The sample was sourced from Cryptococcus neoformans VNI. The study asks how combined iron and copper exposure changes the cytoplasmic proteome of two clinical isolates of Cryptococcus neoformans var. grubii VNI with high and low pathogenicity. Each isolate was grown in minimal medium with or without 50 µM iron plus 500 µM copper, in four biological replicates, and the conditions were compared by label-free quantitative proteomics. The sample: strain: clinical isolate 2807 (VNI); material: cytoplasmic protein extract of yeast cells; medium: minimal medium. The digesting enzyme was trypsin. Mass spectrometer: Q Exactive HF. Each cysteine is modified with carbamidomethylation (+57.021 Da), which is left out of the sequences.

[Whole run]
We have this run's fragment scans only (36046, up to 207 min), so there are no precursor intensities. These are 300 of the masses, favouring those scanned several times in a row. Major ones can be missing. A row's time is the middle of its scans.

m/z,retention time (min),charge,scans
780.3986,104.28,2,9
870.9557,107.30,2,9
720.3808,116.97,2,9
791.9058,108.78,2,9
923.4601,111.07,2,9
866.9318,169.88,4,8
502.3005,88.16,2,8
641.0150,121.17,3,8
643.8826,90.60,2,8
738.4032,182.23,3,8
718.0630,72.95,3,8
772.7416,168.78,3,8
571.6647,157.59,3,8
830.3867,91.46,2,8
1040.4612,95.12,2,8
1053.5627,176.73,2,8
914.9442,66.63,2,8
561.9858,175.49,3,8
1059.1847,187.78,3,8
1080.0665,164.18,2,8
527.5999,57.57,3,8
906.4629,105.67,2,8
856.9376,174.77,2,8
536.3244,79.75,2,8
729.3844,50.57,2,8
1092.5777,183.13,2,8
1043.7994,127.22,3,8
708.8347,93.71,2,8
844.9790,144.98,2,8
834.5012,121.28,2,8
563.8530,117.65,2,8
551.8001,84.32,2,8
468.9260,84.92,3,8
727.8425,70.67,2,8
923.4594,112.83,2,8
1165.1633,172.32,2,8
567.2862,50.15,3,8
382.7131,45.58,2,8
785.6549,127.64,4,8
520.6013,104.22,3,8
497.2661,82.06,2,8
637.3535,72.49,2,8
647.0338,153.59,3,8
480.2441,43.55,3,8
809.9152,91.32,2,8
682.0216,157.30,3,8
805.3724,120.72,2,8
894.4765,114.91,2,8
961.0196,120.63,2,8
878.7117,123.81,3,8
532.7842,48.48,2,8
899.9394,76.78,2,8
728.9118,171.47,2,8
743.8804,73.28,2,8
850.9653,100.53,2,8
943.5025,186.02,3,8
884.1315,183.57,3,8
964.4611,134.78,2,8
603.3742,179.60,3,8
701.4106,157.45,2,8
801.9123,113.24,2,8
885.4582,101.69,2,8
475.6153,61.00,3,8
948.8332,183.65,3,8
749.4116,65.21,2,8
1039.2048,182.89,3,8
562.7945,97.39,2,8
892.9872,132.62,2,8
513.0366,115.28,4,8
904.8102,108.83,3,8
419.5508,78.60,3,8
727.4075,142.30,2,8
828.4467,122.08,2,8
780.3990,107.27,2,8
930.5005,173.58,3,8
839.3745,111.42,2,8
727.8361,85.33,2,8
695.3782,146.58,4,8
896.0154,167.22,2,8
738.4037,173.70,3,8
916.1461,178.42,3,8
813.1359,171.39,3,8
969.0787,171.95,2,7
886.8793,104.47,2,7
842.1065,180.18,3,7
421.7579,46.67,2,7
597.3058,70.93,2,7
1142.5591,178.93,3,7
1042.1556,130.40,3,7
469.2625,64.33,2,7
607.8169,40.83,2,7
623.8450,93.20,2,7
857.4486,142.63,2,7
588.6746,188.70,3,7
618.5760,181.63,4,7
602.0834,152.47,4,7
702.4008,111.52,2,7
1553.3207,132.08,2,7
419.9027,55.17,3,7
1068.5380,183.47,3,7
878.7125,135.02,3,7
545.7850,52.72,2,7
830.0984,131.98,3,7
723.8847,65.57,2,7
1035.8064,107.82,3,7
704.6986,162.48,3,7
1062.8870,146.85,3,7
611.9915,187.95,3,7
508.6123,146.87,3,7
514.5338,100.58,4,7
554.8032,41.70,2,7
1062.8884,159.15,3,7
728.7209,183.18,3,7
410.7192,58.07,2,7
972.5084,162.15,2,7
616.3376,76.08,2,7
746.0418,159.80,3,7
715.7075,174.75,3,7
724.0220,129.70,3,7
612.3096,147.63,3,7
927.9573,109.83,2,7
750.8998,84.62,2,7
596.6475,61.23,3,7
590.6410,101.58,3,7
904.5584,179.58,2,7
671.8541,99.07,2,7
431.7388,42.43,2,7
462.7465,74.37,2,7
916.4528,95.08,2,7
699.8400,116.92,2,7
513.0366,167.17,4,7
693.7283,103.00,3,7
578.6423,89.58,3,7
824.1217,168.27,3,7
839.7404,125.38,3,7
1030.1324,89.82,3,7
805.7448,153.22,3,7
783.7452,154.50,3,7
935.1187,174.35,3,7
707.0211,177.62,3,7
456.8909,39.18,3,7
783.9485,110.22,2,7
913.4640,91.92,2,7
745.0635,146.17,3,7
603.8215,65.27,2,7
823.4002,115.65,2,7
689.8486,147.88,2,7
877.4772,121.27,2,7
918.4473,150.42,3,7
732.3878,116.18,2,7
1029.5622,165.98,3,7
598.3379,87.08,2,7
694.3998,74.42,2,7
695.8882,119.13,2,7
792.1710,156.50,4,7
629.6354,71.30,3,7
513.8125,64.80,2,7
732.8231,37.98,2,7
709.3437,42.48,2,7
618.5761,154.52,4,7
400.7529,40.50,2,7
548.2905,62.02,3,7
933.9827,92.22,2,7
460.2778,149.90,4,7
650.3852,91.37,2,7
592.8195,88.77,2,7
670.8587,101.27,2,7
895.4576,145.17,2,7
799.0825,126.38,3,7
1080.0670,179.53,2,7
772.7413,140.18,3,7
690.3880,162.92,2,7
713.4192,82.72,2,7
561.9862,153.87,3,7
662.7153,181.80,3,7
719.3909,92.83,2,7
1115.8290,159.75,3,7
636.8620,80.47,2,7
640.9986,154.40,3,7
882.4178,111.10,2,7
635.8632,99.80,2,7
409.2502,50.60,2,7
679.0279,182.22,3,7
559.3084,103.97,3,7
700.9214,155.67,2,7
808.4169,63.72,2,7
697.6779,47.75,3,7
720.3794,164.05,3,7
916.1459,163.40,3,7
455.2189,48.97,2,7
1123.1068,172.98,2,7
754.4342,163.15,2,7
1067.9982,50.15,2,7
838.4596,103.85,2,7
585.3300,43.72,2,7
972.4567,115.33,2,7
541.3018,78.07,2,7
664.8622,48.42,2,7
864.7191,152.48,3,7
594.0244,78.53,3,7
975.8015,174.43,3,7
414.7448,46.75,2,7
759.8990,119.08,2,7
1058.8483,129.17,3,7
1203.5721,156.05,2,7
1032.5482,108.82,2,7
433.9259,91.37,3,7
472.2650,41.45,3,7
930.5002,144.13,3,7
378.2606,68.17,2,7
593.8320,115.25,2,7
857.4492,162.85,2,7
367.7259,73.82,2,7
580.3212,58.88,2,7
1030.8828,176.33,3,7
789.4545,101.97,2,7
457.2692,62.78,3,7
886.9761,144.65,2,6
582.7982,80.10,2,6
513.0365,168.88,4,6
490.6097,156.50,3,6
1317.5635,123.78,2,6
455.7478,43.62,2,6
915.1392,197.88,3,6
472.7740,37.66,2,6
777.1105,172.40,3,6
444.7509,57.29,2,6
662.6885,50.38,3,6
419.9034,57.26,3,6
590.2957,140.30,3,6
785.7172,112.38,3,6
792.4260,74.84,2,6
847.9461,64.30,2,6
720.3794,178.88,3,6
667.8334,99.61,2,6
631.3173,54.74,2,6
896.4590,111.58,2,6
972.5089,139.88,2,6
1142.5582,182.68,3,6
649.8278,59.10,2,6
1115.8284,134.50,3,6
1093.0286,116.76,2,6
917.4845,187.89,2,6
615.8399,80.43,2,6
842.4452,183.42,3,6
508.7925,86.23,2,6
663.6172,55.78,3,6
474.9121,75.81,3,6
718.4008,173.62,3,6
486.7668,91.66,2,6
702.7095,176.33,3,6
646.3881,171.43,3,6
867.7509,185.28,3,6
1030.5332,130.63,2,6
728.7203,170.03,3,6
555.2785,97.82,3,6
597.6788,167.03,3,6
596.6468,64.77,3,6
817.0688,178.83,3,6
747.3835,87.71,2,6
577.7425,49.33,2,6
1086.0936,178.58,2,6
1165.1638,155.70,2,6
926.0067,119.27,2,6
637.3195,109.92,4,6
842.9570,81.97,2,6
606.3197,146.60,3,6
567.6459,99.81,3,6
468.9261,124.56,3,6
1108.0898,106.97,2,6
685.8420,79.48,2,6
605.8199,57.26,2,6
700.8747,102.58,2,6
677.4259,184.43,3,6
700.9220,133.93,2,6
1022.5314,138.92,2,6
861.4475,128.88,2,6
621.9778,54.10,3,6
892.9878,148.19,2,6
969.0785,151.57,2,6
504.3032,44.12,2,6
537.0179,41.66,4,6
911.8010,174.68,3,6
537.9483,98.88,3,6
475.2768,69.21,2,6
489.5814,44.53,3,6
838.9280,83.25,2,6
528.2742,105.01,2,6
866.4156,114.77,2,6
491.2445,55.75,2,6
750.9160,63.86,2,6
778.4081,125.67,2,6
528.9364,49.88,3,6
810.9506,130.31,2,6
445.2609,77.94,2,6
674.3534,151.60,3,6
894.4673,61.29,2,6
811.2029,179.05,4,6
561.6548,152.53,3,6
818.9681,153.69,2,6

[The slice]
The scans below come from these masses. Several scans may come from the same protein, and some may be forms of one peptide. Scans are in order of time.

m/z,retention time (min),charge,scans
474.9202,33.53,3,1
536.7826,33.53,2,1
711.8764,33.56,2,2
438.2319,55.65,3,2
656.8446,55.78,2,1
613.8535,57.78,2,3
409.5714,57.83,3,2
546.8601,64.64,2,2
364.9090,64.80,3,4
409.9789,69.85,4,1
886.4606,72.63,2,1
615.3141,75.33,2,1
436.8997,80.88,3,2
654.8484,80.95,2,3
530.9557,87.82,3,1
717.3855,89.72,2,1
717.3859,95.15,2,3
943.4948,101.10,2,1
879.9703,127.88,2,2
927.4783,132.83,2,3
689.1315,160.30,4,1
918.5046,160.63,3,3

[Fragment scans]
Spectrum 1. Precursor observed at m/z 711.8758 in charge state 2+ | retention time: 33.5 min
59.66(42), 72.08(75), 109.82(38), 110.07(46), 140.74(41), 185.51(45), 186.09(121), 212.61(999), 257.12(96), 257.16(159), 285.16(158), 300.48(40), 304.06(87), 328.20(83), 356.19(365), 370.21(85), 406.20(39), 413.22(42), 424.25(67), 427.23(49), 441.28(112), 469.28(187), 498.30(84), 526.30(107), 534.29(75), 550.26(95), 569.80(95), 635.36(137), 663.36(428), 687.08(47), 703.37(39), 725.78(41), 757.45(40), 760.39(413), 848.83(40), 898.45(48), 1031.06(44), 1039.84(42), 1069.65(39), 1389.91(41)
Matched peaks: y4 406.20, y6 +GS 550.26, y8 +PI 760.39, y11++ +LGH 534.29, y12++ +A 569.80, b3 +GGA 186.09, b4 +V 285.16, b5 +A 356.19, b6 +L 469.28, b7 +G 526.30, b8 +H 663.36, a4 257.16, a5 328.20, a6 441.28, a7 498.30, a8 635.36, parent-NH3++ 703.37, V immonium 72.08, H immonium 110.07
ID: GGAVALGHPIGSSGSR
Estimated probability: 99%
From: acetyl-CoA C-acetyltransferase (CNAG_02918, J9VME3)

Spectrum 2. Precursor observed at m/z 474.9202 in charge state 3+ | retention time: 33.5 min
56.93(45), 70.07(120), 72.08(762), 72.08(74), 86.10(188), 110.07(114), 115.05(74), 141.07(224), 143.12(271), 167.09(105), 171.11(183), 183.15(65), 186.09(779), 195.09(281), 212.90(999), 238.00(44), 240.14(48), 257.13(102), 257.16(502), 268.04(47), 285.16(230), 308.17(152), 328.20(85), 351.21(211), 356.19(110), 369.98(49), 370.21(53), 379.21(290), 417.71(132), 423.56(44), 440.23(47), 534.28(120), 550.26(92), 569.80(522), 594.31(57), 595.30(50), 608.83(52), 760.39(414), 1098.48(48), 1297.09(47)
The same neutral mass as scan 1, at another charge and at about the same time. Recurring here: that scan's b3, b4, b5, y6, y11++ and y12++.
Matched peaks: y6 550.26, y11++ 534.28, y12++ +A 569.80, b2 +GG 115.05, b3 +A 186.09, b4 +V 285.16, b5 +A 356.19, y9-H2O++ 440.23, a4 257.16, a5 328.20, AV-CO internal 143.12, GH-CO internal 167.09, AV internal 171.11, GH internal 195.09, LGH internal 308.17, ALGH internal 379.21, P immonium 70.07, V immonium 72.08, L/I immonium 86.10, H immonium 110.07
ID: GGAVALGHPIGSSGSR
Estimated probability: 90%
From: acetyl-CoA C-acetyltransferase (CNAG_02918, J9VME3)

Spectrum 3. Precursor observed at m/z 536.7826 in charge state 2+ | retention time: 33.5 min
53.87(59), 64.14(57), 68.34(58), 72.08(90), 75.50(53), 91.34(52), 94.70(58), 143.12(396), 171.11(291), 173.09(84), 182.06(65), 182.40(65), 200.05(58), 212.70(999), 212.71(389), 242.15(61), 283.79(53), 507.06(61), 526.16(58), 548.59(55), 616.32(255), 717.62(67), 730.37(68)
Matched peaks: y5 616.32, y6 +N 730.37, b2 +AV 171.11, b3 +A 242.15, a2 143.12, V immonium 72.08
ID: AVATNPCAIR
Estimated probability: 90%
From: type I protein arginine methyltransferase (CNAG_03863, T2BQU2)

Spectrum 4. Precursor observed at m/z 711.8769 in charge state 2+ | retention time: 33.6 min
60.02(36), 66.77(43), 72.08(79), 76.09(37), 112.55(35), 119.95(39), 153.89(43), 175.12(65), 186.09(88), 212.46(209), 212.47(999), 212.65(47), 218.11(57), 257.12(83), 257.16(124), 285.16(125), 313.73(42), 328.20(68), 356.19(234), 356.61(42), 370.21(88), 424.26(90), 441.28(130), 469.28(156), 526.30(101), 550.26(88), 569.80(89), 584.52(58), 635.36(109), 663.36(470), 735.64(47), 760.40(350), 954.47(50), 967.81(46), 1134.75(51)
The same neutral mass as scan 2, in a different charge state and at about the same time. Shared peaks include scan 2's b3, b4, b5, y6 and y12++.
Matched peaks: y1 +R 175.12, y6 550.26, y10 954.47, y12++ +AL 569.80, b3 +GGA 186.09, b4 +V 285.16, b5 +A 356.19, b6 +L 469.28, b7 +G 526.30, b8 +H 663.36, a4 257.16, a5 328.20, a6 441.28, a8 635.36, V immonium 72.08
ID: GGAVALGHPIGSSGSR
Estimated probability: 99%
From: acetyl-CoA C-acetyltransferase (CNAG_02918, J9VME3)

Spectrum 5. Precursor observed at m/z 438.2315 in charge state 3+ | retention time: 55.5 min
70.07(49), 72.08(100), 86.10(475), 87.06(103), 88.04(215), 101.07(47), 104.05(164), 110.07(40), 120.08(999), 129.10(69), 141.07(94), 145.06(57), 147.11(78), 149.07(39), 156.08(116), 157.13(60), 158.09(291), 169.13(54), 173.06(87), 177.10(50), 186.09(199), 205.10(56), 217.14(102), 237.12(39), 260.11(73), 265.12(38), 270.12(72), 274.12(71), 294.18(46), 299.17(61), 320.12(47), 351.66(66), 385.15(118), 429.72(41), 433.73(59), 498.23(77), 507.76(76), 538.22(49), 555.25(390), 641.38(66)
Matched peaks: y1 +K 147.11, y2 +F 294.18, y5 +PHL 641.38, y8++ +MQN 507.76, b2 +NA 186.09, b3 +I 299.17, y1-H2O 129.10, y7-NH3++ 433.73, a1 87.06, a2 158.09, MQ internal 260.11, P immonium 70.07, L/I immonium 86.10, Q immonium 101.07, M immonium 104.05, H immonium 110.07, F immonium 120.08
ID: NAIMQNPHLFK
Estimated probability: 99%
From: type I protein arginine methyltransferase (CNAG_03863, T2BQU2)

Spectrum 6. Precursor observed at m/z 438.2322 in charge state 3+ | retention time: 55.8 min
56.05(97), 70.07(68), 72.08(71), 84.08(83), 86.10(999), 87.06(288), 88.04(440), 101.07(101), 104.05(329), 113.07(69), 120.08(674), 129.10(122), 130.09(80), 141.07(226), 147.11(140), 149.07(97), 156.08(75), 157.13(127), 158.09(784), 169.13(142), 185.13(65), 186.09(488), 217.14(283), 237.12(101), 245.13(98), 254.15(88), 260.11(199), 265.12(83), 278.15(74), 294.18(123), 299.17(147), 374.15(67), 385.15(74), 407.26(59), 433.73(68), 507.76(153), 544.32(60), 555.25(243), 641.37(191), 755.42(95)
Same precursor as scan 5 and at about the same time. The peaks in common include that scan's b2, b3, y1, y2, y5 and y8++.
Matched peaks: y1 +K 147.11, y2 +F 294.18, y3 +L 407.26, y4 +H 544.32, y5 +P 641.37, y6 +N 755.42, y8++ +MQ 507.76, b2 +NA 186.09, b3 +I 299.17, y1-H2O 129.10, y1-NH3 130.09, y7-NH3++ 433.73, a1 87.06, a2 158.09, AI-CO internal 157.13, AI internal 185.13, IM-CO internal 217.14, IM internal 245.13, MQ internal 260.11, MQN internal 374.15, P immonium 70.07, K-NH3 immonium 84.08, L/I immonium 86.10, Q immonium 101.07, M immonium 104.05, F immonium 120.08
ID: NAIMQNPHLFK
Estimated probability: 99%
From: type I protein arginine methyltransferase (CNAG_03863, T2BQU2)

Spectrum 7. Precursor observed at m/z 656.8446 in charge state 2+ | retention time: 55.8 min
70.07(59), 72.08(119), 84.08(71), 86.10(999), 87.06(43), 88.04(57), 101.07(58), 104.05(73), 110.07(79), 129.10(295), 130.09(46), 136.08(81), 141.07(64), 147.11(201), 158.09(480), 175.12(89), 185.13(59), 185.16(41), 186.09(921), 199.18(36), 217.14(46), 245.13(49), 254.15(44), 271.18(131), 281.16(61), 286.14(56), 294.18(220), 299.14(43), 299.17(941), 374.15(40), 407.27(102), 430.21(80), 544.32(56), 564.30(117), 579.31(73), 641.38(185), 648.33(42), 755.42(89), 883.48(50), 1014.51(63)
Same neutral mass as scan 6, at another charge and at about the same time. Shared peaks include that scan's b2, b3, y1, y2, y3, y4, y5 and y6.
Matched peaks: y1 +K 147.11, y2 +F 294.18, y3 +L 407.27, y4 +H 544.32, y5 +P 641.38, y6 +N 755.42, y7 +Q 883.48, y8 +M 1014.51, y9++ +I 564.30, b2 +NA 186.09, b3 +I 299.17, b4 +M 430.21, y1-H2O 129.10, y1-NH3 130.09, b3-H2O 281.16, a1 87.06, a2 158.09, a3 271.18, parent-NH3++ 648.33, AI internal 185.13, IM-CO internal 217.14, IM internal 245.13, MQN internal 374.15, P immonium 70.07, K-NH3 immonium 84.08, L/I immonium 86.10, Q immonium 101.07, M immonium 104.05, H immonium 110.07
ID: NAIMQNPHLFK
Estimated probability: 99%
From: type I protein arginine methyltransferase (CNAG_03863, T2BQU2)

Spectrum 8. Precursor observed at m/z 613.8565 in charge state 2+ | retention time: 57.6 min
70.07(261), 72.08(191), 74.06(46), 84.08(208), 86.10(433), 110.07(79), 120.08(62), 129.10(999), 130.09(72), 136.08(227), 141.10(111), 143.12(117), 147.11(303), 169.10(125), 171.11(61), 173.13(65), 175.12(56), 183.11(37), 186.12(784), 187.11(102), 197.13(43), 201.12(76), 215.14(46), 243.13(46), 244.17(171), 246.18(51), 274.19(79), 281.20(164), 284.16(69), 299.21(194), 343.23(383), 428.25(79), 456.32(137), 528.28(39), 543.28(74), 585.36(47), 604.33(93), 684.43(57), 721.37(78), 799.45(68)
Matched peaks: y1 +K 147.11, y2 +V 246.18, y3 +P 343.23, y4 +L 456.32, y5 +E 585.36, y6 +V 684.43, y7 +D 799.45, b2 +GK 186.12, b3 +L 299.21, b4 +E 428.25, b5 +D 543.28, y1-H2O 129.10, y1-NH3 130.09, b2-NH3 169.10, b3-H2O 281.20, PV internal 197.13, LE-CO internal 215.14, LE internal 243.13, P immonium 70.07, V immonium 72.08, K-NH3 immonium 84.08, L/I immonium 86.10
ID: GKLEDVELPVK
Estimated probability: 90%
From: type I protein arginine methyltransferase (CNAG_03863, T2BQU2)

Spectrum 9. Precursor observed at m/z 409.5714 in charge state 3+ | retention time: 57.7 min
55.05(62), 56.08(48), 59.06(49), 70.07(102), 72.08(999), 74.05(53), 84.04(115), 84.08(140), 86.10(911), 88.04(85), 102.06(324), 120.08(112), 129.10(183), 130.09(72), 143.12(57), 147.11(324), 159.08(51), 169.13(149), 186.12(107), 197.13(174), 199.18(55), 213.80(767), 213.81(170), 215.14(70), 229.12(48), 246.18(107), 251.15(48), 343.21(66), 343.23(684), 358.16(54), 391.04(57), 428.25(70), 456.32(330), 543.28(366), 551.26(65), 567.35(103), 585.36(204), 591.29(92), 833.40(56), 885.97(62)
Same neutral mass as scan 8, at another charge and at about the same time. The peaks in common include that scan's b2, b4, b5, y1, y2, y3, y4 and y5.
Matched peaks: y1 +K 147.11, y2 +V 246.18, y3 +P 343.23, y4 +L 456.32, y5 +E 585.36, b2 +GK 186.12, b4 +LE 428.25, b5 +D 543.28, y1-H2O 129.10, y1-NH3 130.09, y5-H2O 567.35, PV-CO internal 169.13, PV internal 197.13, VE internal 229.12, LED internal 358.16, P immonium 70.07, V immonium 72.08, E-H2O immonium 84.04, K-NH3 immonium 84.08, L/I immonium 86.10, D immonium 88.04, E immonium 102.06
ID: GKLEDVELPVK
Estimated probability: 99%
From: type I protein arginine methyltransferase (CNAG_03863, T2BQU2)

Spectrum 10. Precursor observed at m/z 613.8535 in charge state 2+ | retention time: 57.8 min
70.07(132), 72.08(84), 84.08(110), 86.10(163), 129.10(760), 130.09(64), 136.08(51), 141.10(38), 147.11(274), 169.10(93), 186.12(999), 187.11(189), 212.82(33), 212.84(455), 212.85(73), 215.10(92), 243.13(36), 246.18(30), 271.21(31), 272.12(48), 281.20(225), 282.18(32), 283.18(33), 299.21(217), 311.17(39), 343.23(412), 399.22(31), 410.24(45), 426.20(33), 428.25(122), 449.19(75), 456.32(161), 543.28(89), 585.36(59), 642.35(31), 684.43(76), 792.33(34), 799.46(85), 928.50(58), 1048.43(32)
Same neutral mass as scan 9, in a different charge state and at about the same time. Recurring here: scan 9's b2, b4, b5, y1, y2, y3, y4 and y5.
Matched peaks: y1 +K 147.11, y2 +V 246.18, y3 +P 343.23, y4 +L 456.32, y5 +E 585.36, y6 +V 684.43, y7 +D 799.46, y8 +E 928.50, b2 +GK 186.12, b3 +L 299.21, b4 +E 428.25, b5 +D 543.28, b6 +V 642.35, y1-H2O 129.10, y1-NH3 130.09, b2-NH3 169.10, b3-H2O 281.20, b3-NH3 282.18, b4-H2O 410.24, a3 271.21, DV-CO internal 187.11, DV internal 215.10, LE internal 243.13, P immonium 70.07, V immonium 72.08, K-NH3 immonium 84.08, L/I immonium 86.10
ID: GKLEDVELPVK
Estimated probability: 99%
From: type I protein arginine methyltransferase (CNAG_03863, T2BQU2)

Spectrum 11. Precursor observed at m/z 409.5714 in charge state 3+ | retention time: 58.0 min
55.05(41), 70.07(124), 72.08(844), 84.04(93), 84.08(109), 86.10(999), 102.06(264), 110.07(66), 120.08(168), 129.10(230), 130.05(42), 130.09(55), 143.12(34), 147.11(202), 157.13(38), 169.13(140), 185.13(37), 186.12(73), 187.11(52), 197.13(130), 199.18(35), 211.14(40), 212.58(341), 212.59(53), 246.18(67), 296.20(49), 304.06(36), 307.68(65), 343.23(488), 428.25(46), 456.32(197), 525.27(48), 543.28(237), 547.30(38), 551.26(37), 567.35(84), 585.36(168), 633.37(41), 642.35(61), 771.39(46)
Same precursor as scan 9 and at about the same time. Recurring here: scan 9's b2, b4, b5, y1, y2, y3, y4 and y5.
Matched peaks: y1 +K 147.11, y2 +V 246.18, y3 +P 343.23, y4 +L 456.32, y5 +E 585.36, b2 +GK 186.12, b4 +LE 428.25, b5 +D 543.28, b6 +V 642.35, b7 +E 771.39, y1-H2O 129.10, y1-NH3 130.09, y5-H2O 567.35, b5-H2O 525.27, PV-CO internal 169.13, PV internal 197.13, LP internal 211.14, P immonium 70.07, V immonium 72.08, E-H2O immonium 84.04, K-NH3 immonium 84.08, L/I immonium 86.10, E immonium 102.06
ID: GKLEDVELPVK
Estimated probability: 99%
From: type I protein arginine methyltransferase (CNAG_03863, T2BQU2)

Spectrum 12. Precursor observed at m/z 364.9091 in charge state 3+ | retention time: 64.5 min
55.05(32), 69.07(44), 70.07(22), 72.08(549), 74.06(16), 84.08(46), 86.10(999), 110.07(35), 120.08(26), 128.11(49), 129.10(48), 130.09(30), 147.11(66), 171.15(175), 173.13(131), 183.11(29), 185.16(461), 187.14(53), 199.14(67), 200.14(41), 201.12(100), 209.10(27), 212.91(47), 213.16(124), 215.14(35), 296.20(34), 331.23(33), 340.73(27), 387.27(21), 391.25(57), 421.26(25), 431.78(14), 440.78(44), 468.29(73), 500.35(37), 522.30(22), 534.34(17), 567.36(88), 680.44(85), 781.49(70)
Matched peaks: y1 +K 147.11, y1++ 74.06, y3 +AL 331.23, y4 +H 468.29, y5 +V 567.36, y6 +L 680.44, y6++ 340.73, y7 +T 781.49, y7++ 391.25, y8++ +V 440.78, b2 +IV 213.16, y1-H2O 129.10, y1-NH3 130.09, y8-H2O++ 431.78, a2 185.16, VV-CO internal 171.15, VT-CO internal 173.13, VT-H2O internal 183.11, TL-CO internal 187.14, VV internal 199.14, VT internal 201.12, HA internal 209.10, TL internal 215.14, LVHA internal 421.26, V immonium 72.08, K-NH3 immonium 84.08, L/I immonium 86.10, H immonium 110.07
ID: IVVTLVHALK
Estimated probability: 99%
From: acetyl-CoA C-acetyltransferase (CNAG_02918, J9VME3)

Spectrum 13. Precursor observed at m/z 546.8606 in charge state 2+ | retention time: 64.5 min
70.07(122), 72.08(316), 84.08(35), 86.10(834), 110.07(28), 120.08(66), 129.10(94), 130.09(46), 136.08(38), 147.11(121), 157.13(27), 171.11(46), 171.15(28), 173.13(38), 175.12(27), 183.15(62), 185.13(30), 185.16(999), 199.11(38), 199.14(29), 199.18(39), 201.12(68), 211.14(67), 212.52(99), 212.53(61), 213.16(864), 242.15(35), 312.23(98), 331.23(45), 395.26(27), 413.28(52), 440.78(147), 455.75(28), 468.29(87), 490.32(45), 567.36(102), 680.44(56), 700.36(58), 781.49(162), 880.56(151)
The same neutral mass as scan 12, at another charge and at about the same time. Recurring here: that scan's b2, y1, y3, y4, y5, y6, y7 and y8++.
Matched peaks: y1 +K 147.11, y3 +AL 331.23, y4 +H 468.29, y5 +V 567.36, y6 +L 680.44, y7 +T 781.49, y8 +V 880.56, y8++ 440.78, y9++ +V 490.32, b2 +IV 213.16, b3 +V 312.23, b4 +T 413.28, y1-H2O 129.10, y1-NH3 130.09, b4-H2O 395.26, a2 185.16, AL-CO internal 157.13, VV-CO internal 171.15, VT-CO internal 173.13, AL internal 185.13, VV internal 199.14, VT internal 201.12, V immonium 72.08, K-NH3 immonium 84.08, L/I immonium 86.10, H immonium 110.07
ID: IVVTLVHALK
Estimated probability: 99%
From: acetyl-CoA C-acetyltransferase (CNAG_02918, J9VME3)

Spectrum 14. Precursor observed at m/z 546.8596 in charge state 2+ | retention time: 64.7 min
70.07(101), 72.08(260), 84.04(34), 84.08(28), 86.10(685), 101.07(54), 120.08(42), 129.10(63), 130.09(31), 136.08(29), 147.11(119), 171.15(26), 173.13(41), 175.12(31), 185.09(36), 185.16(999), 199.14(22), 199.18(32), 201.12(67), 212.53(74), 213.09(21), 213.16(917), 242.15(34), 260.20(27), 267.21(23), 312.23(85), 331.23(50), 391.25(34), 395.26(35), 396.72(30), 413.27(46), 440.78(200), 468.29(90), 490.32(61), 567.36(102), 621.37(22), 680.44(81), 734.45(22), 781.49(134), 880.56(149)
The same neutral mass as scan 12, at another charge and at about the same time. The peaks in common include that scan's y1, y3, y4, y5, y6, y7, y7++ and y8++.
Matched peaks: y1 +K 147.11, y2 +L 260.20, y3 +A 331.23, y4 +H 468.29, y5 +V 567.36, y6 +L 680.44, y7 +T 781.49, y7++ 391.25, y8 +V 880.56, y8++ 440.78, y9++ +V 490.32, b2 +IV 213.16, b3 +V 312.23, b4 +T 413.27, y1-H2O 129.10, y1-NH3 130.09, b4-H2O 395.26, a2 185.16, VV-CO internal 171.15, VT-CO internal 173.13, VV internal 199.14, VT internal 201.12, V immonium 72.08, K-NH3 immonium 84.08, L/I immonium 86.10
ID: IVVTLVHALK
Estimated probability: 99%
From: acetyl-CoA C-acetyltransferase (CNAG_02918, J9VME3)

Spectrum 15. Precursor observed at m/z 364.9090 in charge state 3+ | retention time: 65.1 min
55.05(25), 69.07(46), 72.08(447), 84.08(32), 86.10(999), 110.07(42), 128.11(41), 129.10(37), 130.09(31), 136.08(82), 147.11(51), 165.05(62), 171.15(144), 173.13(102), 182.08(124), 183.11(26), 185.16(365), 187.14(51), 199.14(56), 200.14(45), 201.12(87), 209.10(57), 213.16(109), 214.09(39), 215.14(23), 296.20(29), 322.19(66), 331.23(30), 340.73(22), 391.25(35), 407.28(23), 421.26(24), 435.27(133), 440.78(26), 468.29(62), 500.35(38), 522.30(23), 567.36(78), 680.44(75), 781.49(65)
The same precursor as scan 12. Recurring here: that scan's y3, y4, y5, y6, y6++, y7, y7++ and y8++.
Matched peaks: y1 +K 147.11, y3 +AL 331.23, y4 +H 468.29, y5 +V 567.36, y6 +L 680.44, y6++ 340.73, y7 +T 781.49, y7++ 391.25, y8++ +V 440.78, b2 +IV 213.16, y1-H2O 129.10, y1-NH3 130.09, a2 185.16, VV-CO internal 171.15, VT-CO internal 173.13, VT-H2O internal 183.11, TL-CO internal 187.14, VV internal 199.14, VT internal 201.12, HA internal 209.10, TL internal 215.14, HAL internal 322.19, LVHA internal 421.26, V immonium 72.08, K-NH3 immonium 84.08, L/I immonium 86.10, H immonium 110.07
ID: IVVTLVHALK
Estimated probability: 99%
From: acetyl-CoA C-acetyltransferase (CNAG_02918, J9VME3)

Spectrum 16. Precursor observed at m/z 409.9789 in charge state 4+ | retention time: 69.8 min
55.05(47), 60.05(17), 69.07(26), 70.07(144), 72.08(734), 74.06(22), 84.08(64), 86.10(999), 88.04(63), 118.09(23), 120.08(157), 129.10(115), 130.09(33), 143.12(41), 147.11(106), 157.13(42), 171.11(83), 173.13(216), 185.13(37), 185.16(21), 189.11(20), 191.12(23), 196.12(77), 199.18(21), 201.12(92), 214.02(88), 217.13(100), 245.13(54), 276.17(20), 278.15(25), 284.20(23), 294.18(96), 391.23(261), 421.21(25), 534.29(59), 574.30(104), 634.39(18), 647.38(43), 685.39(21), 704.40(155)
Matched peaks: y1 +K 147.11, y1++ 74.06, y2 +F 294.18, y3 +P 391.23, y3++ 196.12, b2 +TV 201.12, b10++ 574.30, y1-H2O 129.10, y1-NH3 130.09, y2-H2O 276.17, a2 173.13, LA-CO internal 157.13, LA internal 185.13, PF-CO internal 217.13, PF internal 245.13, P immonium 70.07, V immonium 72.08, K-NH3 immonium 84.08, L/I immonium 86.10, D immonium 88.04, F immonium 120.08
ID: TVKKEDLAFDVPFK
Estimated probability: 90%
From: type I protein arginine methyltransferase (CNAG_03863, T2BQU2)

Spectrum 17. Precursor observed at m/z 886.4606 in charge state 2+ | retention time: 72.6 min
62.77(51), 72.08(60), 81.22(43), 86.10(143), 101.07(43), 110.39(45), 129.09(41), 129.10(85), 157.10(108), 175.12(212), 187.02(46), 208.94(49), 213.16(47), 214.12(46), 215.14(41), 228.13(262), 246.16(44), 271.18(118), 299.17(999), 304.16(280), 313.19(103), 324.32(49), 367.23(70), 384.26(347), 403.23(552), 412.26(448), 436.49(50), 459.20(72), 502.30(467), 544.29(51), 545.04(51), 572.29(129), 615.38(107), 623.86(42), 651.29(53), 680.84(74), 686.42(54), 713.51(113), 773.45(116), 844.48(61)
Matched peaks: y1 +R 175.12, y2 +E 304.16, y3 +V 403.23, y4 +V 502.30, y5 +I 615.38, y6 +A 686.42, y7 +S 773.45, y8 +A 844.48, y14++ 680.84, b2 +GV 157.10, b3 +A 228.13, b4 +A 299.17, b5 +I 412.26, b6 +C 572.29, a2 129.10, a4 271.18, a5 384.26, a6 544.29, IV internal 213.16, AICN internal 459.20, V immonium 72.08, L/I immonium 86.10
ID: GVAAICNGGGAASAIVVER
Estimated probability: 99%
From: acetyl-CoA C-acetyltransferase (CNAG_02918, J9VME3)

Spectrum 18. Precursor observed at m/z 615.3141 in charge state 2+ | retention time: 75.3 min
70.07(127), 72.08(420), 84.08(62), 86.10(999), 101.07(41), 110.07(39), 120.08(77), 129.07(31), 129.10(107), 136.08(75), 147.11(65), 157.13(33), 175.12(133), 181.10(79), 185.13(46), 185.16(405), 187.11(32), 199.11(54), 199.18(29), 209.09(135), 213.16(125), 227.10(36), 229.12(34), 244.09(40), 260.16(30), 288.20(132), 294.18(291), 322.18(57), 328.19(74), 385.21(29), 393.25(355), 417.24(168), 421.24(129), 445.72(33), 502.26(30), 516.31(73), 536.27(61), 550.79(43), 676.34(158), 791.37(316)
Matched peaks: y1 +R 175.12, y2 +L 288.20, y3 +E 417.24, y4 +V 516.31, y5 +C 676.34, y6 +D 791.37, y7++ +V 445.72, y8++ +L 502.26, y9++ +P 550.79, b2 +EP 227.10, b2-H2O 209.09, b3-H2O 322.18, b4-H2O 421.24, b5-H2O 536.27, a2 199.11, LV-CO internal 185.16, LV internal 213.16, VE internal 229.12, LVD internal 328.19, P immonium 70.07, V immonium 72.08, L/I immonium 86.10
ID: EPLVDCVELR
Estimated probability: 99%
From: type I protein arginine methyltransferase (CNAG_03863, T2BQU2)

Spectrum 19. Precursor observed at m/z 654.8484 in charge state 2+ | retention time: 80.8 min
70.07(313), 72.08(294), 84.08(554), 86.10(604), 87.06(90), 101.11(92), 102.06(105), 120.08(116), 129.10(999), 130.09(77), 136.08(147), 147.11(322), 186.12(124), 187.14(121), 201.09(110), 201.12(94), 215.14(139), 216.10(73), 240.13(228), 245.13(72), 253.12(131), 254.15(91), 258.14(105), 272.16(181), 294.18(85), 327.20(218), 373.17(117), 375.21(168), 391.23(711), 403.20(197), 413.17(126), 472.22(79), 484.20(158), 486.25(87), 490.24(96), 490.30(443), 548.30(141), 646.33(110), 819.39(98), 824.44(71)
Relative to scan 16, the neutral mass is about 328.20 Da lighter. The peaks in common include that scan's y1, y2 and y3.
Matched peaks: y1 +K 147.11, y2 +F 294.18, y3 +P 391.23, y4 +V 490.30, b2 +KE 258.14, b3 +D 373.17, b4 +L 486.25, b7 +AFD 819.39, y1-H2O 129.10, y1-NH3 130.09, b2-H2O 240.13, a1 101.11, parent-NH3++ 646.33, PF internal 245.13, P immonium 70.07, V immonium 72.08, K-NH3 immonium 84.08, L/I immonium 86.10, E immonium 102.06, F immonium 120.08
ID: KEDLAFDVPFK
Estimated probability: 99%
From: type I protein arginine methyltransferase (CNAG_03863, T2BQU2)

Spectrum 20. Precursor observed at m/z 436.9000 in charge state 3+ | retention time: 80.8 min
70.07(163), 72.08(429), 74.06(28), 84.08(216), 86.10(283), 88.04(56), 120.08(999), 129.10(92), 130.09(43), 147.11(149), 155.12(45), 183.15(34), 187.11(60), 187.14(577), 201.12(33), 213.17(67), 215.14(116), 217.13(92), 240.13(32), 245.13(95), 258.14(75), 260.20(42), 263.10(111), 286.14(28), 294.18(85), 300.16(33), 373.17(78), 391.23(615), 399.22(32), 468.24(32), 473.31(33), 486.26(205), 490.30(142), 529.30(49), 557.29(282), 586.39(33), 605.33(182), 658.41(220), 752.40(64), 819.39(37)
Same neutral mass as scan 19, in a different charge state and at about the same time. Shared peaks include scan 19's b2, b3, b4, b7, y1, y2, y3 and y4.
Matched peaks: y1 +K 147.11, y1++ 74.06, y2 +F 294.18, y3 +P 391.23, y4 +V 490.30, y5 +D 605.33, y6 +F 752.40, b2 +KE 258.14, b3 +D 373.17, b4 +L 486.26, b5 +A 557.29, b7 +FD 819.39, y1-H2O 129.10, y1-NH3 130.09, b2-H2O 240.13, b4-H2O 468.24, a5 529.30, PF-CO internal 217.13, PF internal 245.13, FD internal 263.10, DLA internal 300.16, P immonium 70.07, V immonium 72.08, K-NH3 immonium 84.08, L/I immonium 86.10, D immonium 88.04, F immonium 120.08
ID: KEDLAFDVPFK
Estimated probability: 99%
From: type I protein arginine methyltransferase (CNAG_03863, T2BQU2)

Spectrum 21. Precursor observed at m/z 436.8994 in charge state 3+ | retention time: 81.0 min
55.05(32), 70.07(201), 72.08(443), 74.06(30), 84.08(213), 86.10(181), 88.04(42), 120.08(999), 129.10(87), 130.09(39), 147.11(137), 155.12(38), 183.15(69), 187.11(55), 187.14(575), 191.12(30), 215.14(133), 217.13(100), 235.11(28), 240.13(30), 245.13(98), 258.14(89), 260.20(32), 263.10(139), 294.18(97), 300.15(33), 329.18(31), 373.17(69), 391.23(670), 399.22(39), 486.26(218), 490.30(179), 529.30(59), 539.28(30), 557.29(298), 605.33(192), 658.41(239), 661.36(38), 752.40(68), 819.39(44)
Same precursor as scan 20 and at about the same time. The peaks in common include scan 20's b7, y1, y1++, y2, y3, y4, y5 and y6.
Matched peaks: y1 +K 147.11, y1++ 74.06, y2 +F 294.18, y3 +P 391.23, y4 +V 490.30, y5 +D 605.33, y6 +F 752.40, b2 +KE 258.14, b3 +D 373.17, b4 +L 486.26, b5 +A 557.29, b7 +FD 819.39, y1-H2O 129.10, y1-NH3 130.09, b2-H2O 240.13, b5-H2O 539.28, a5 529.30, PF-CO internal 217.13, FD-CO internal 235.11, PF internal 245.13, FD internal 263.10, DLA internal 300.15, P immonium 70.07, V immonium 72.08, K-NH3 immonium 84.08, L/I immonium 86.10, D immonium 88.04, F immonium 120.08
ID: KEDLAFDVPFK
Estimated probability: 99%
From: type I protein arginine methyltransferase (CNAG_03863, T2BQU2)

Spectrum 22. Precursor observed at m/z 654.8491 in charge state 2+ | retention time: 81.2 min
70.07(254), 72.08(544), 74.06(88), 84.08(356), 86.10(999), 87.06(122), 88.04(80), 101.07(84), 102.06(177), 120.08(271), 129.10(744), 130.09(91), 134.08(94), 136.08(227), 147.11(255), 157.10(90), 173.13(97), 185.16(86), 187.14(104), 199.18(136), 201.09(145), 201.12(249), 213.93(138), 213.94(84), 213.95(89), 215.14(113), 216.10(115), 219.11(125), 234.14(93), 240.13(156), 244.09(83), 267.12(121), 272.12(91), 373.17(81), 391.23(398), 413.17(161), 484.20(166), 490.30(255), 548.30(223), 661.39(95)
Same precursor as scan 19 and at about the same time. The peaks in common include scan 19's b3, y1, y3 and y4.
Matched peaks: y1 +K 147.11, y3 +PF 391.23, y4 +V 490.30, b3 +KED 373.17, y1-H2O 129.10, y1-NH3 130.09, b2-H2O 240.13, AF internal 219.11, P immonium 70.07, V immonium 72.08, K-NH3 immonium 84.08, L/I immonium 86.10, D immonium 88.04, E immonium 102.06, F immonium 120.08
ID: KEDLAFDVPFK
Estimated probability: 90%
From: type I protein arginine methyltransferase (CNAG_03863, T2BQU2)

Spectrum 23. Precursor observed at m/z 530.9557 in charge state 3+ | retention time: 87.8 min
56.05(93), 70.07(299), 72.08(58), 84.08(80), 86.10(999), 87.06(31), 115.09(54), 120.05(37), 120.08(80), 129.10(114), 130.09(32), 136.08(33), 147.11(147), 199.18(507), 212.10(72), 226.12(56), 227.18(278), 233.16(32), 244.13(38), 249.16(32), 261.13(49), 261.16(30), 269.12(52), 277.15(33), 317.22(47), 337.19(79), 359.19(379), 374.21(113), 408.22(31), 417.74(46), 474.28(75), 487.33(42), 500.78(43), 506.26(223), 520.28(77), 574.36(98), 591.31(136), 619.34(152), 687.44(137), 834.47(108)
Matched peaks: y1 +K 147.11, y3 +PD 359.19, y4 +F 506.26, y5 +L 619.34, y9++ 500.78, b2 +DK 244.13, b4 +YL 520.28, b5 +A 591.31, y1-H2O 129.10, y1-NH3 130.09, b2-H2O 226.12, PN internal 212.10, LF-CO internal 233.16, YL-CO internal 249.16, LF internal 261.16, PNG internal 269.12, YL internal 277.15, P immonium 70.07, K-NH3 immonium 84.08, L/I immonium 86.10, N immonium 87.06, F immonium 120.08, Y immonium 136.08
ID: DKYLAPNGLLFPDK
Estimated probability: 99%
From: type I protein arginine methyltransferase (CNAG_03863, T2BQU2)
Another precursor seems to contribute: ILM(+15.99)LSGIGIK (2+), giving b2 227.18, y3 317.22, b3 374.21, y5 487.33, y6 574.36, y7 687.44, y8 834.47

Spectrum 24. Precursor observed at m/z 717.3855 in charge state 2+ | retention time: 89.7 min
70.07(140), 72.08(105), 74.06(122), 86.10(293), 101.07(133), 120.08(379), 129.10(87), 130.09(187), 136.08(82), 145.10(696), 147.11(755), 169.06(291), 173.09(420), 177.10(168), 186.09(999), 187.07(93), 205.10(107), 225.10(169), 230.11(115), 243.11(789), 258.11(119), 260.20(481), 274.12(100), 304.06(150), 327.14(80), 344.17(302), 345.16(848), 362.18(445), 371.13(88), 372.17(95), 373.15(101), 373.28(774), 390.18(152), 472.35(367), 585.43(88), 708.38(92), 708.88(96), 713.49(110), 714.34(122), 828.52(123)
Matched peaks: y1 +K 147.11, y2 +L 260.20, y3 +L 373.28, y4 +V 472.35, y5 +I 585.43, y6 +Q 713.49, y7 +D 828.52, b2 +AN 186.09, b3 +G 243.11, b4 +F 390.18, y1-H2O 129.10, y1-NH3 130.09, b2-NH3 169.06, b3-H2O 225.10, b4-H2O 372.17, b4-NH3 373.15, a4 362.18, parent-H2O++ 708.38, parent-NH3++ 708.88, GF-CO internal 177.10, GF internal 205.10, V immonium 72.08, L/I immonium 86.10, Q immonium 101.07, F immonium 120.08
ID: ANGFSEDQIVLLK
Estimated probability: 99%
From: type I protein arginine methyltransferase (CNAG_03863, T2BQU2)

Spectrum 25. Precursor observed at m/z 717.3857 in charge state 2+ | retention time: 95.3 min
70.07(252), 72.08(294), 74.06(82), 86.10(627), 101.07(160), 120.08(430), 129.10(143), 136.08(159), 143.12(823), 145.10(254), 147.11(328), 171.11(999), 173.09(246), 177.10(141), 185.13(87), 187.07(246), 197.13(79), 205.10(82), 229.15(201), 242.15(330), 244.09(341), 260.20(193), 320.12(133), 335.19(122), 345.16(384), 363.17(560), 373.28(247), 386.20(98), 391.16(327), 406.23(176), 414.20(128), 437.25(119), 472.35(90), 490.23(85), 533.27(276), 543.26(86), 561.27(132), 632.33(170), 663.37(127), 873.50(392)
The same precursor as scan 24, but 6 min later. Shared peaks include that scan's y1, y2, y3 and y4.
Matched peaks: y1 +K 147.11, y2 +L 260.20, y3 +L 373.28, y4 +V 472.35, y1-H2O 129.10, V immonium 72.08, L/I immonium 86.10, Q immonium 101.07, F immonium 120.08
ID: ANGFSEDQIVLLK
Estimated probability: 90%
From: type I protein arginine methyltransferase (CNAG_03863, T2BQU2)

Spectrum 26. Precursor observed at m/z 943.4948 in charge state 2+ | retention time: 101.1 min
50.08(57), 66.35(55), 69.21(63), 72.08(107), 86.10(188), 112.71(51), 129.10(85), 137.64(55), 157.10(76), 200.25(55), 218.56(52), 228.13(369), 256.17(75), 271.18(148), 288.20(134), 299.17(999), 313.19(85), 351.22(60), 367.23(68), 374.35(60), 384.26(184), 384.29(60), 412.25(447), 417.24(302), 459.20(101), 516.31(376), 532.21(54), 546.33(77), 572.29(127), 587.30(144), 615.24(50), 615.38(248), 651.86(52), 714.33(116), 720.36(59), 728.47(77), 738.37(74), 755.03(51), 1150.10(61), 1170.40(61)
Against scan 17, this peptide measures about 114.07 Da heavier. The peaks in common include that scan's b2, b3, b4, b5 and b6.
Matched peaks: y2 +RL 288.20, y3 +E 417.24, y4 +V 516.31, y5 +V 615.38, y6 +I 728.47, b2 +GV 157.10, b3 +A 228.13, b4 +A 299.17, b5 +I 412.25, b6 +C 572.29, y2-NH3 271.18, a2 129.10, a5 384.26, AAI internal 256.17, V immonium 72.08, L/I immonium 86.10
ID: GVAAICN(+0.98)GGGAASAIVVERL
Estimated probability: 90%
From: acetyl-CoA C-acetyltransferase (CNAG_02918, J9VME3)

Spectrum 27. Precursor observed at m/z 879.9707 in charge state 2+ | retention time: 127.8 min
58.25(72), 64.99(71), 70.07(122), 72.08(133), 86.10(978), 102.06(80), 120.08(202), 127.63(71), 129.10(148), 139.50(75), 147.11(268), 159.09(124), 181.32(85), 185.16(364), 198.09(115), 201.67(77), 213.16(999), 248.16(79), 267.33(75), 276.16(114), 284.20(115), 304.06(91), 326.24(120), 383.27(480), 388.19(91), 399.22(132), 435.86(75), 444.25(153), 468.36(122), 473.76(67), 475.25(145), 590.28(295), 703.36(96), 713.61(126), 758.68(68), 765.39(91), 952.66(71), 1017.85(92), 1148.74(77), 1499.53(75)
Matched peaks: y1 +K 147.11, y2 +E 276.16, y4 +QA 475.25, y5 +D 590.28, y6 +L 703.36, b2 +LV 213.16, b3 +I 326.24, b4 +G 383.27, y1-H2O 129.10, a2 185.16, IGI internal 284.20, IGID internal 399.22, V immonium 72.08, L/I immonium 86.10, E immonium 102.06
ID: LVIGIDMSNILDQAEK
Estimated probability: 99%
From: type I protein arginine methyltransferase (CNAG_03863, T2BQU2)

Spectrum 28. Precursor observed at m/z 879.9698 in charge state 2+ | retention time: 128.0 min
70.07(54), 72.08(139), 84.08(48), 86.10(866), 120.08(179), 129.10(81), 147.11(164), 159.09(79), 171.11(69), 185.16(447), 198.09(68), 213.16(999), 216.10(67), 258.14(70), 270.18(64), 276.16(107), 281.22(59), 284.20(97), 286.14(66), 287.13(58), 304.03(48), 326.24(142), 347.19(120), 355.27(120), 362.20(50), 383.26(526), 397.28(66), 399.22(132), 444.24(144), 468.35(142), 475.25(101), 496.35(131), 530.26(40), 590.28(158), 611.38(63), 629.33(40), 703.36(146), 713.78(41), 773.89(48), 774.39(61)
Same precursor as scan 27 and at about the same time. Recurring here: scan 27's b2, b3, b4, y1, y2, y4, y5 and y6.
Matched peaks: y1 +K 147.11, y2 +E 276.16, y3 +A 347.19, y4 +Q 475.25, y5 +D 590.28, y6 +L 703.36, y14++ 773.89, b2 +LV 213.16, b3 +I 326.24, b4 +G 383.26, b5 +I 496.35, b6 +D 611.38, y1-H2O 129.10, y2-H2O 258.14, a2 185.16, a4 355.27, a5 468.35, IG internal 171.11, VIG internal 270.18, IGI internal 284.20, GID internal 286.14, IGID internal 399.22, V immonium 72.08, K-NH3 immonium 84.08, L/I immonium 86.10, y14++ M+1 774.39
ID: LVIGIDMSNILDQAEK
Estimated probability: 99%
From: type I protein arginine methyltransferase (CNAG_03863, T2BQU2)

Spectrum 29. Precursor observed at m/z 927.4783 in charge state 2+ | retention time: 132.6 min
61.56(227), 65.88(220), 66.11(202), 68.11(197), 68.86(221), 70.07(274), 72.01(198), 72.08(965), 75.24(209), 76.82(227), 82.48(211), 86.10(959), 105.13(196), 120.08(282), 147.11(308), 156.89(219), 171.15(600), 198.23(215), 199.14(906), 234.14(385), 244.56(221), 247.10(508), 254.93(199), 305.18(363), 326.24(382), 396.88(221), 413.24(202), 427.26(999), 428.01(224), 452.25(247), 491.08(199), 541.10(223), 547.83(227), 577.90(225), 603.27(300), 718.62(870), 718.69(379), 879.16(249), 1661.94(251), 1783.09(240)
Matched peaks: y1 +K 147.11, y2 +S 234.14, y3 +A 305.18, y4 +F 452.25, b2 +VV 199.14, b4 +LD 427.26, a2 171.15, V immonium 72.08, L/I immonium 86.10, F immonium 120.08
ID: VVLDVGCGTGILSMFASK
Estimated probability: 90%
From: type I protein arginine methyltransferase (CNAG_03863, T2BQU2)

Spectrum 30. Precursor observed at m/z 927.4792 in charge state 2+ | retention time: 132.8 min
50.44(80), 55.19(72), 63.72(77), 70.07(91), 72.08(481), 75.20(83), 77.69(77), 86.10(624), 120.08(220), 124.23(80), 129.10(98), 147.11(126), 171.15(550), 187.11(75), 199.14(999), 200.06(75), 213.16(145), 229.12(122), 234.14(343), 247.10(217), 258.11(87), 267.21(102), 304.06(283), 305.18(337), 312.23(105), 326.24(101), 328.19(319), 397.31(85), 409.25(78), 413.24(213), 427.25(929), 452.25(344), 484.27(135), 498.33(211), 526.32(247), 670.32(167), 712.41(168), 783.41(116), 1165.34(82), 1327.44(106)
The same precursor as scan 29 and at about the same time. The peaks in common include that scan's b2, b4, y1, y2, y3 and y4.
Matched peaks: y1 +K 147.11, y2 +S 234.14, y3 +A 305.18, y4 +F 452.25, y6 +SM 670.32, y7 +L 783.41, b2 +VV 199.14, b3 +L 312.23, b4 +D 427.25, b5 +V 526.32, y1-H2O 129.10, b4-H2O 409.25, a2 171.15, a5 498.33, VL internal 213.16, LD internal 229.12, VLD internal 328.19, V immonium 72.08, L/I immonium 86.10, F immonium 120.08
ID: VVLDVGCGTGILSMFASK
Estimated probability: 99%
From: type I protein arginine methyltransferase (CNAG_03863, T2BQU2)

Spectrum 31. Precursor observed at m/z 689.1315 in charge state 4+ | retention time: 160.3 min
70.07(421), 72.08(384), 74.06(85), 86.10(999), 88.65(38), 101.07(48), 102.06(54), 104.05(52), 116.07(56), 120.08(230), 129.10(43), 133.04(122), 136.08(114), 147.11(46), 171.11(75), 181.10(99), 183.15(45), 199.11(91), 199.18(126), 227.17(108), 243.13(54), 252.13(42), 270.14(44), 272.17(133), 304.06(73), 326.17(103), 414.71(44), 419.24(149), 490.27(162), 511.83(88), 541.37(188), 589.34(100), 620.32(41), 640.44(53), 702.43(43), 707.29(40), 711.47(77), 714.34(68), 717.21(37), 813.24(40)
Matched peaks: y1 +K 147.11, y1++ 74.06, y5 541.37, y6 +V 640.44, y7 +A 711.47, y10++ +PTL 511.83, b2 +IL 227.17, y1-H2O 129.10, a2 199.18, LG internal 171.11, PT-H2O internal 181.10, PT internal 199.11, PTA-H2O internal 252.13, PTA internal 270.14, PID internal 326.17, P immonium 70.07, V immonium 72.08, L/I immonium 86.10, F immonium 120.08, C(cam) immonium 133.04
ID: ILGFADAACAPIDFPTAPTLAVPLALK
Estimated probability: 60%
Could also be: something unlisted [40%]
From: acetyl-CoA C-acetyltransferase (CNAG_02918, J9VME3), if the peptide is right

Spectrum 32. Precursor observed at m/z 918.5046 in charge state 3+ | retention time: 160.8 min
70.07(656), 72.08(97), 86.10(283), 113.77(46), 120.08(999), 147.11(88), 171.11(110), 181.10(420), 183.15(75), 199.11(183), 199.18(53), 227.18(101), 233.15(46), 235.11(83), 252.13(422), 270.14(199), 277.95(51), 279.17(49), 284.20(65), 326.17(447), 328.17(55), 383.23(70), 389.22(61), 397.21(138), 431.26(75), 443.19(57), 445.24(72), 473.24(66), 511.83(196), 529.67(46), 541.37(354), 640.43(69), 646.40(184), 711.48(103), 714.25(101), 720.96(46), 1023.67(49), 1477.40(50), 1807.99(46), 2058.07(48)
Matched peaks: y1 +K 147.11, y5 541.37, y6 +V 640.43, y7 +A 711.48, y10++ +PTL 511.83, y13++ +PTA 646.40, b2 +IL 227.18, b3 +G 284.20, b4 +F 431.26, a2 199.18, LG internal 171.11, PT-H2O internal 181.10, PT internal 199.11, PTA-H2O internal 252.13, PTA internal 270.14, PID internal 326.17, APTL internal 383.23, LGFA internal 389.22, APID internal 397.21, PIDF internal 473.24, P immonium 70.07, V immonium 72.08, L/I immonium 86.10, F immonium 120.08
ID: ILGFADAACAPIDFPTAPTLAVPLALK
Estimated probability: 90%
From: acetyl-CoA C-acetyltransferase (CNAG_02918, J9VME3)

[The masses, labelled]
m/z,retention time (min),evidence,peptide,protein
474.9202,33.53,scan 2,GGAVALGHPIGSSGSR,acetyl-CoA C-acetyltransferase (J9VME3)
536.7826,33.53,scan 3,AVATNPCAIR,type I protein arginine methyltransferase (T2BQU2)
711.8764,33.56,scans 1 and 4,GGAVALGHPIGSSGSR,acetyl-CoA C-acetyltransferase (J9VME3)
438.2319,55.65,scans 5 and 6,NAIMQNPHLFK,type I protein arginine methyltransferase (T2BQU2)
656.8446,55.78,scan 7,NAIMQNPHLFK,type I protein arginine methyltransferase (T2BQU2)
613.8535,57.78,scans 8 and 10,GKLEDVELPVK,type I protein arginine methyltransferase (T2BQU2)
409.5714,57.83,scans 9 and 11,GKLEDVELPVK,type I protein arginine methyltransferase (T2BQU2)
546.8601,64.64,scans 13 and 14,IVVTLVHALK,acetyl-CoA C-acetyltransferase (J9VME3)
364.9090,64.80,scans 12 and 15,IVVTLVHALK,acetyl-CoA C-acetyltransferase (J9VME3)
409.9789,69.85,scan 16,TVKKEDLAFDVPFK,type I protein arginine methyltransferase (T2BQU2)
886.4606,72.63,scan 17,GVAAICNGGGAASAIVVER,acetyl-CoA C-acetyltransferase (J9VME3)
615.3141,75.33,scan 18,EPLVDCVELR,type I protein arginine methyltransferase (T2BQU2)
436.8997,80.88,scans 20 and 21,KEDLAFDVPFK,type I protein arginine methyltransferase (T2BQU2)
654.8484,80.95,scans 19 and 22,KEDLAFDVPFK,type I protein arginine methyltransferase (T2BQU2)
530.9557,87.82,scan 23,DKYLAPNGLLFPDK,type I protein arginine methyltransferase (T2BQU2)
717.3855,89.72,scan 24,ANGFSEDQIVLLK,type I protein arginine methyltransferase (T2BQU2)
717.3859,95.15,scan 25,ANGFSEDQIVLLK,type I protein arginine methyltransferase (T2BQU2)
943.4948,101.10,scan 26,GVAAICN(+0.98)GGGAASAIVVERL,acetyl-CoA C-acetyltransferase (J9VME3)
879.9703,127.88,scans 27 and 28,LVIGIDMSNILDQAEK,type I protein arginine methyltransferase (T2BQU2)
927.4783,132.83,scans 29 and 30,VVLDVGCGTGILSMFASK,type I protein arginine methyltransferase (T2BQU2)
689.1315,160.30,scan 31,ILGFADAACAPIDFPTAPTLAVPLALK (uncertain),"acetyl-CoA C-acetyltransferase (J9VME3), if the peptide is right"
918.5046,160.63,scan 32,ILGFADAACAPIDFPTAPTLAVPLALK,acetyl-CoA C-acetyltransferase (J9VME3)

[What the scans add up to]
- Scans 1, 2, 4, 12, 13, 14, 15, 17, 26 and 32: 5 peptides of acetyl-CoA C-acetyltransferase (CNAG_02918, J9VME3). These scans cover residues 291-317, 357-382 and 387-406 of its 406 residues. Scan 31 may belong here too.
- Scans 3, 5, 6, 7, 8, 9, 10, 11, 16, 18, 19, 20, 21, 22, 23, 24, 25, 27, 28, 29 and 30: 10 peptides of type I protein arginine methyltransferase (CNAG_03863, T2BQU2). These scans cover residues 49-59, 62-79, 84-99, 103-126, 154-167, 206-225 and 231-244 of its 342 residues.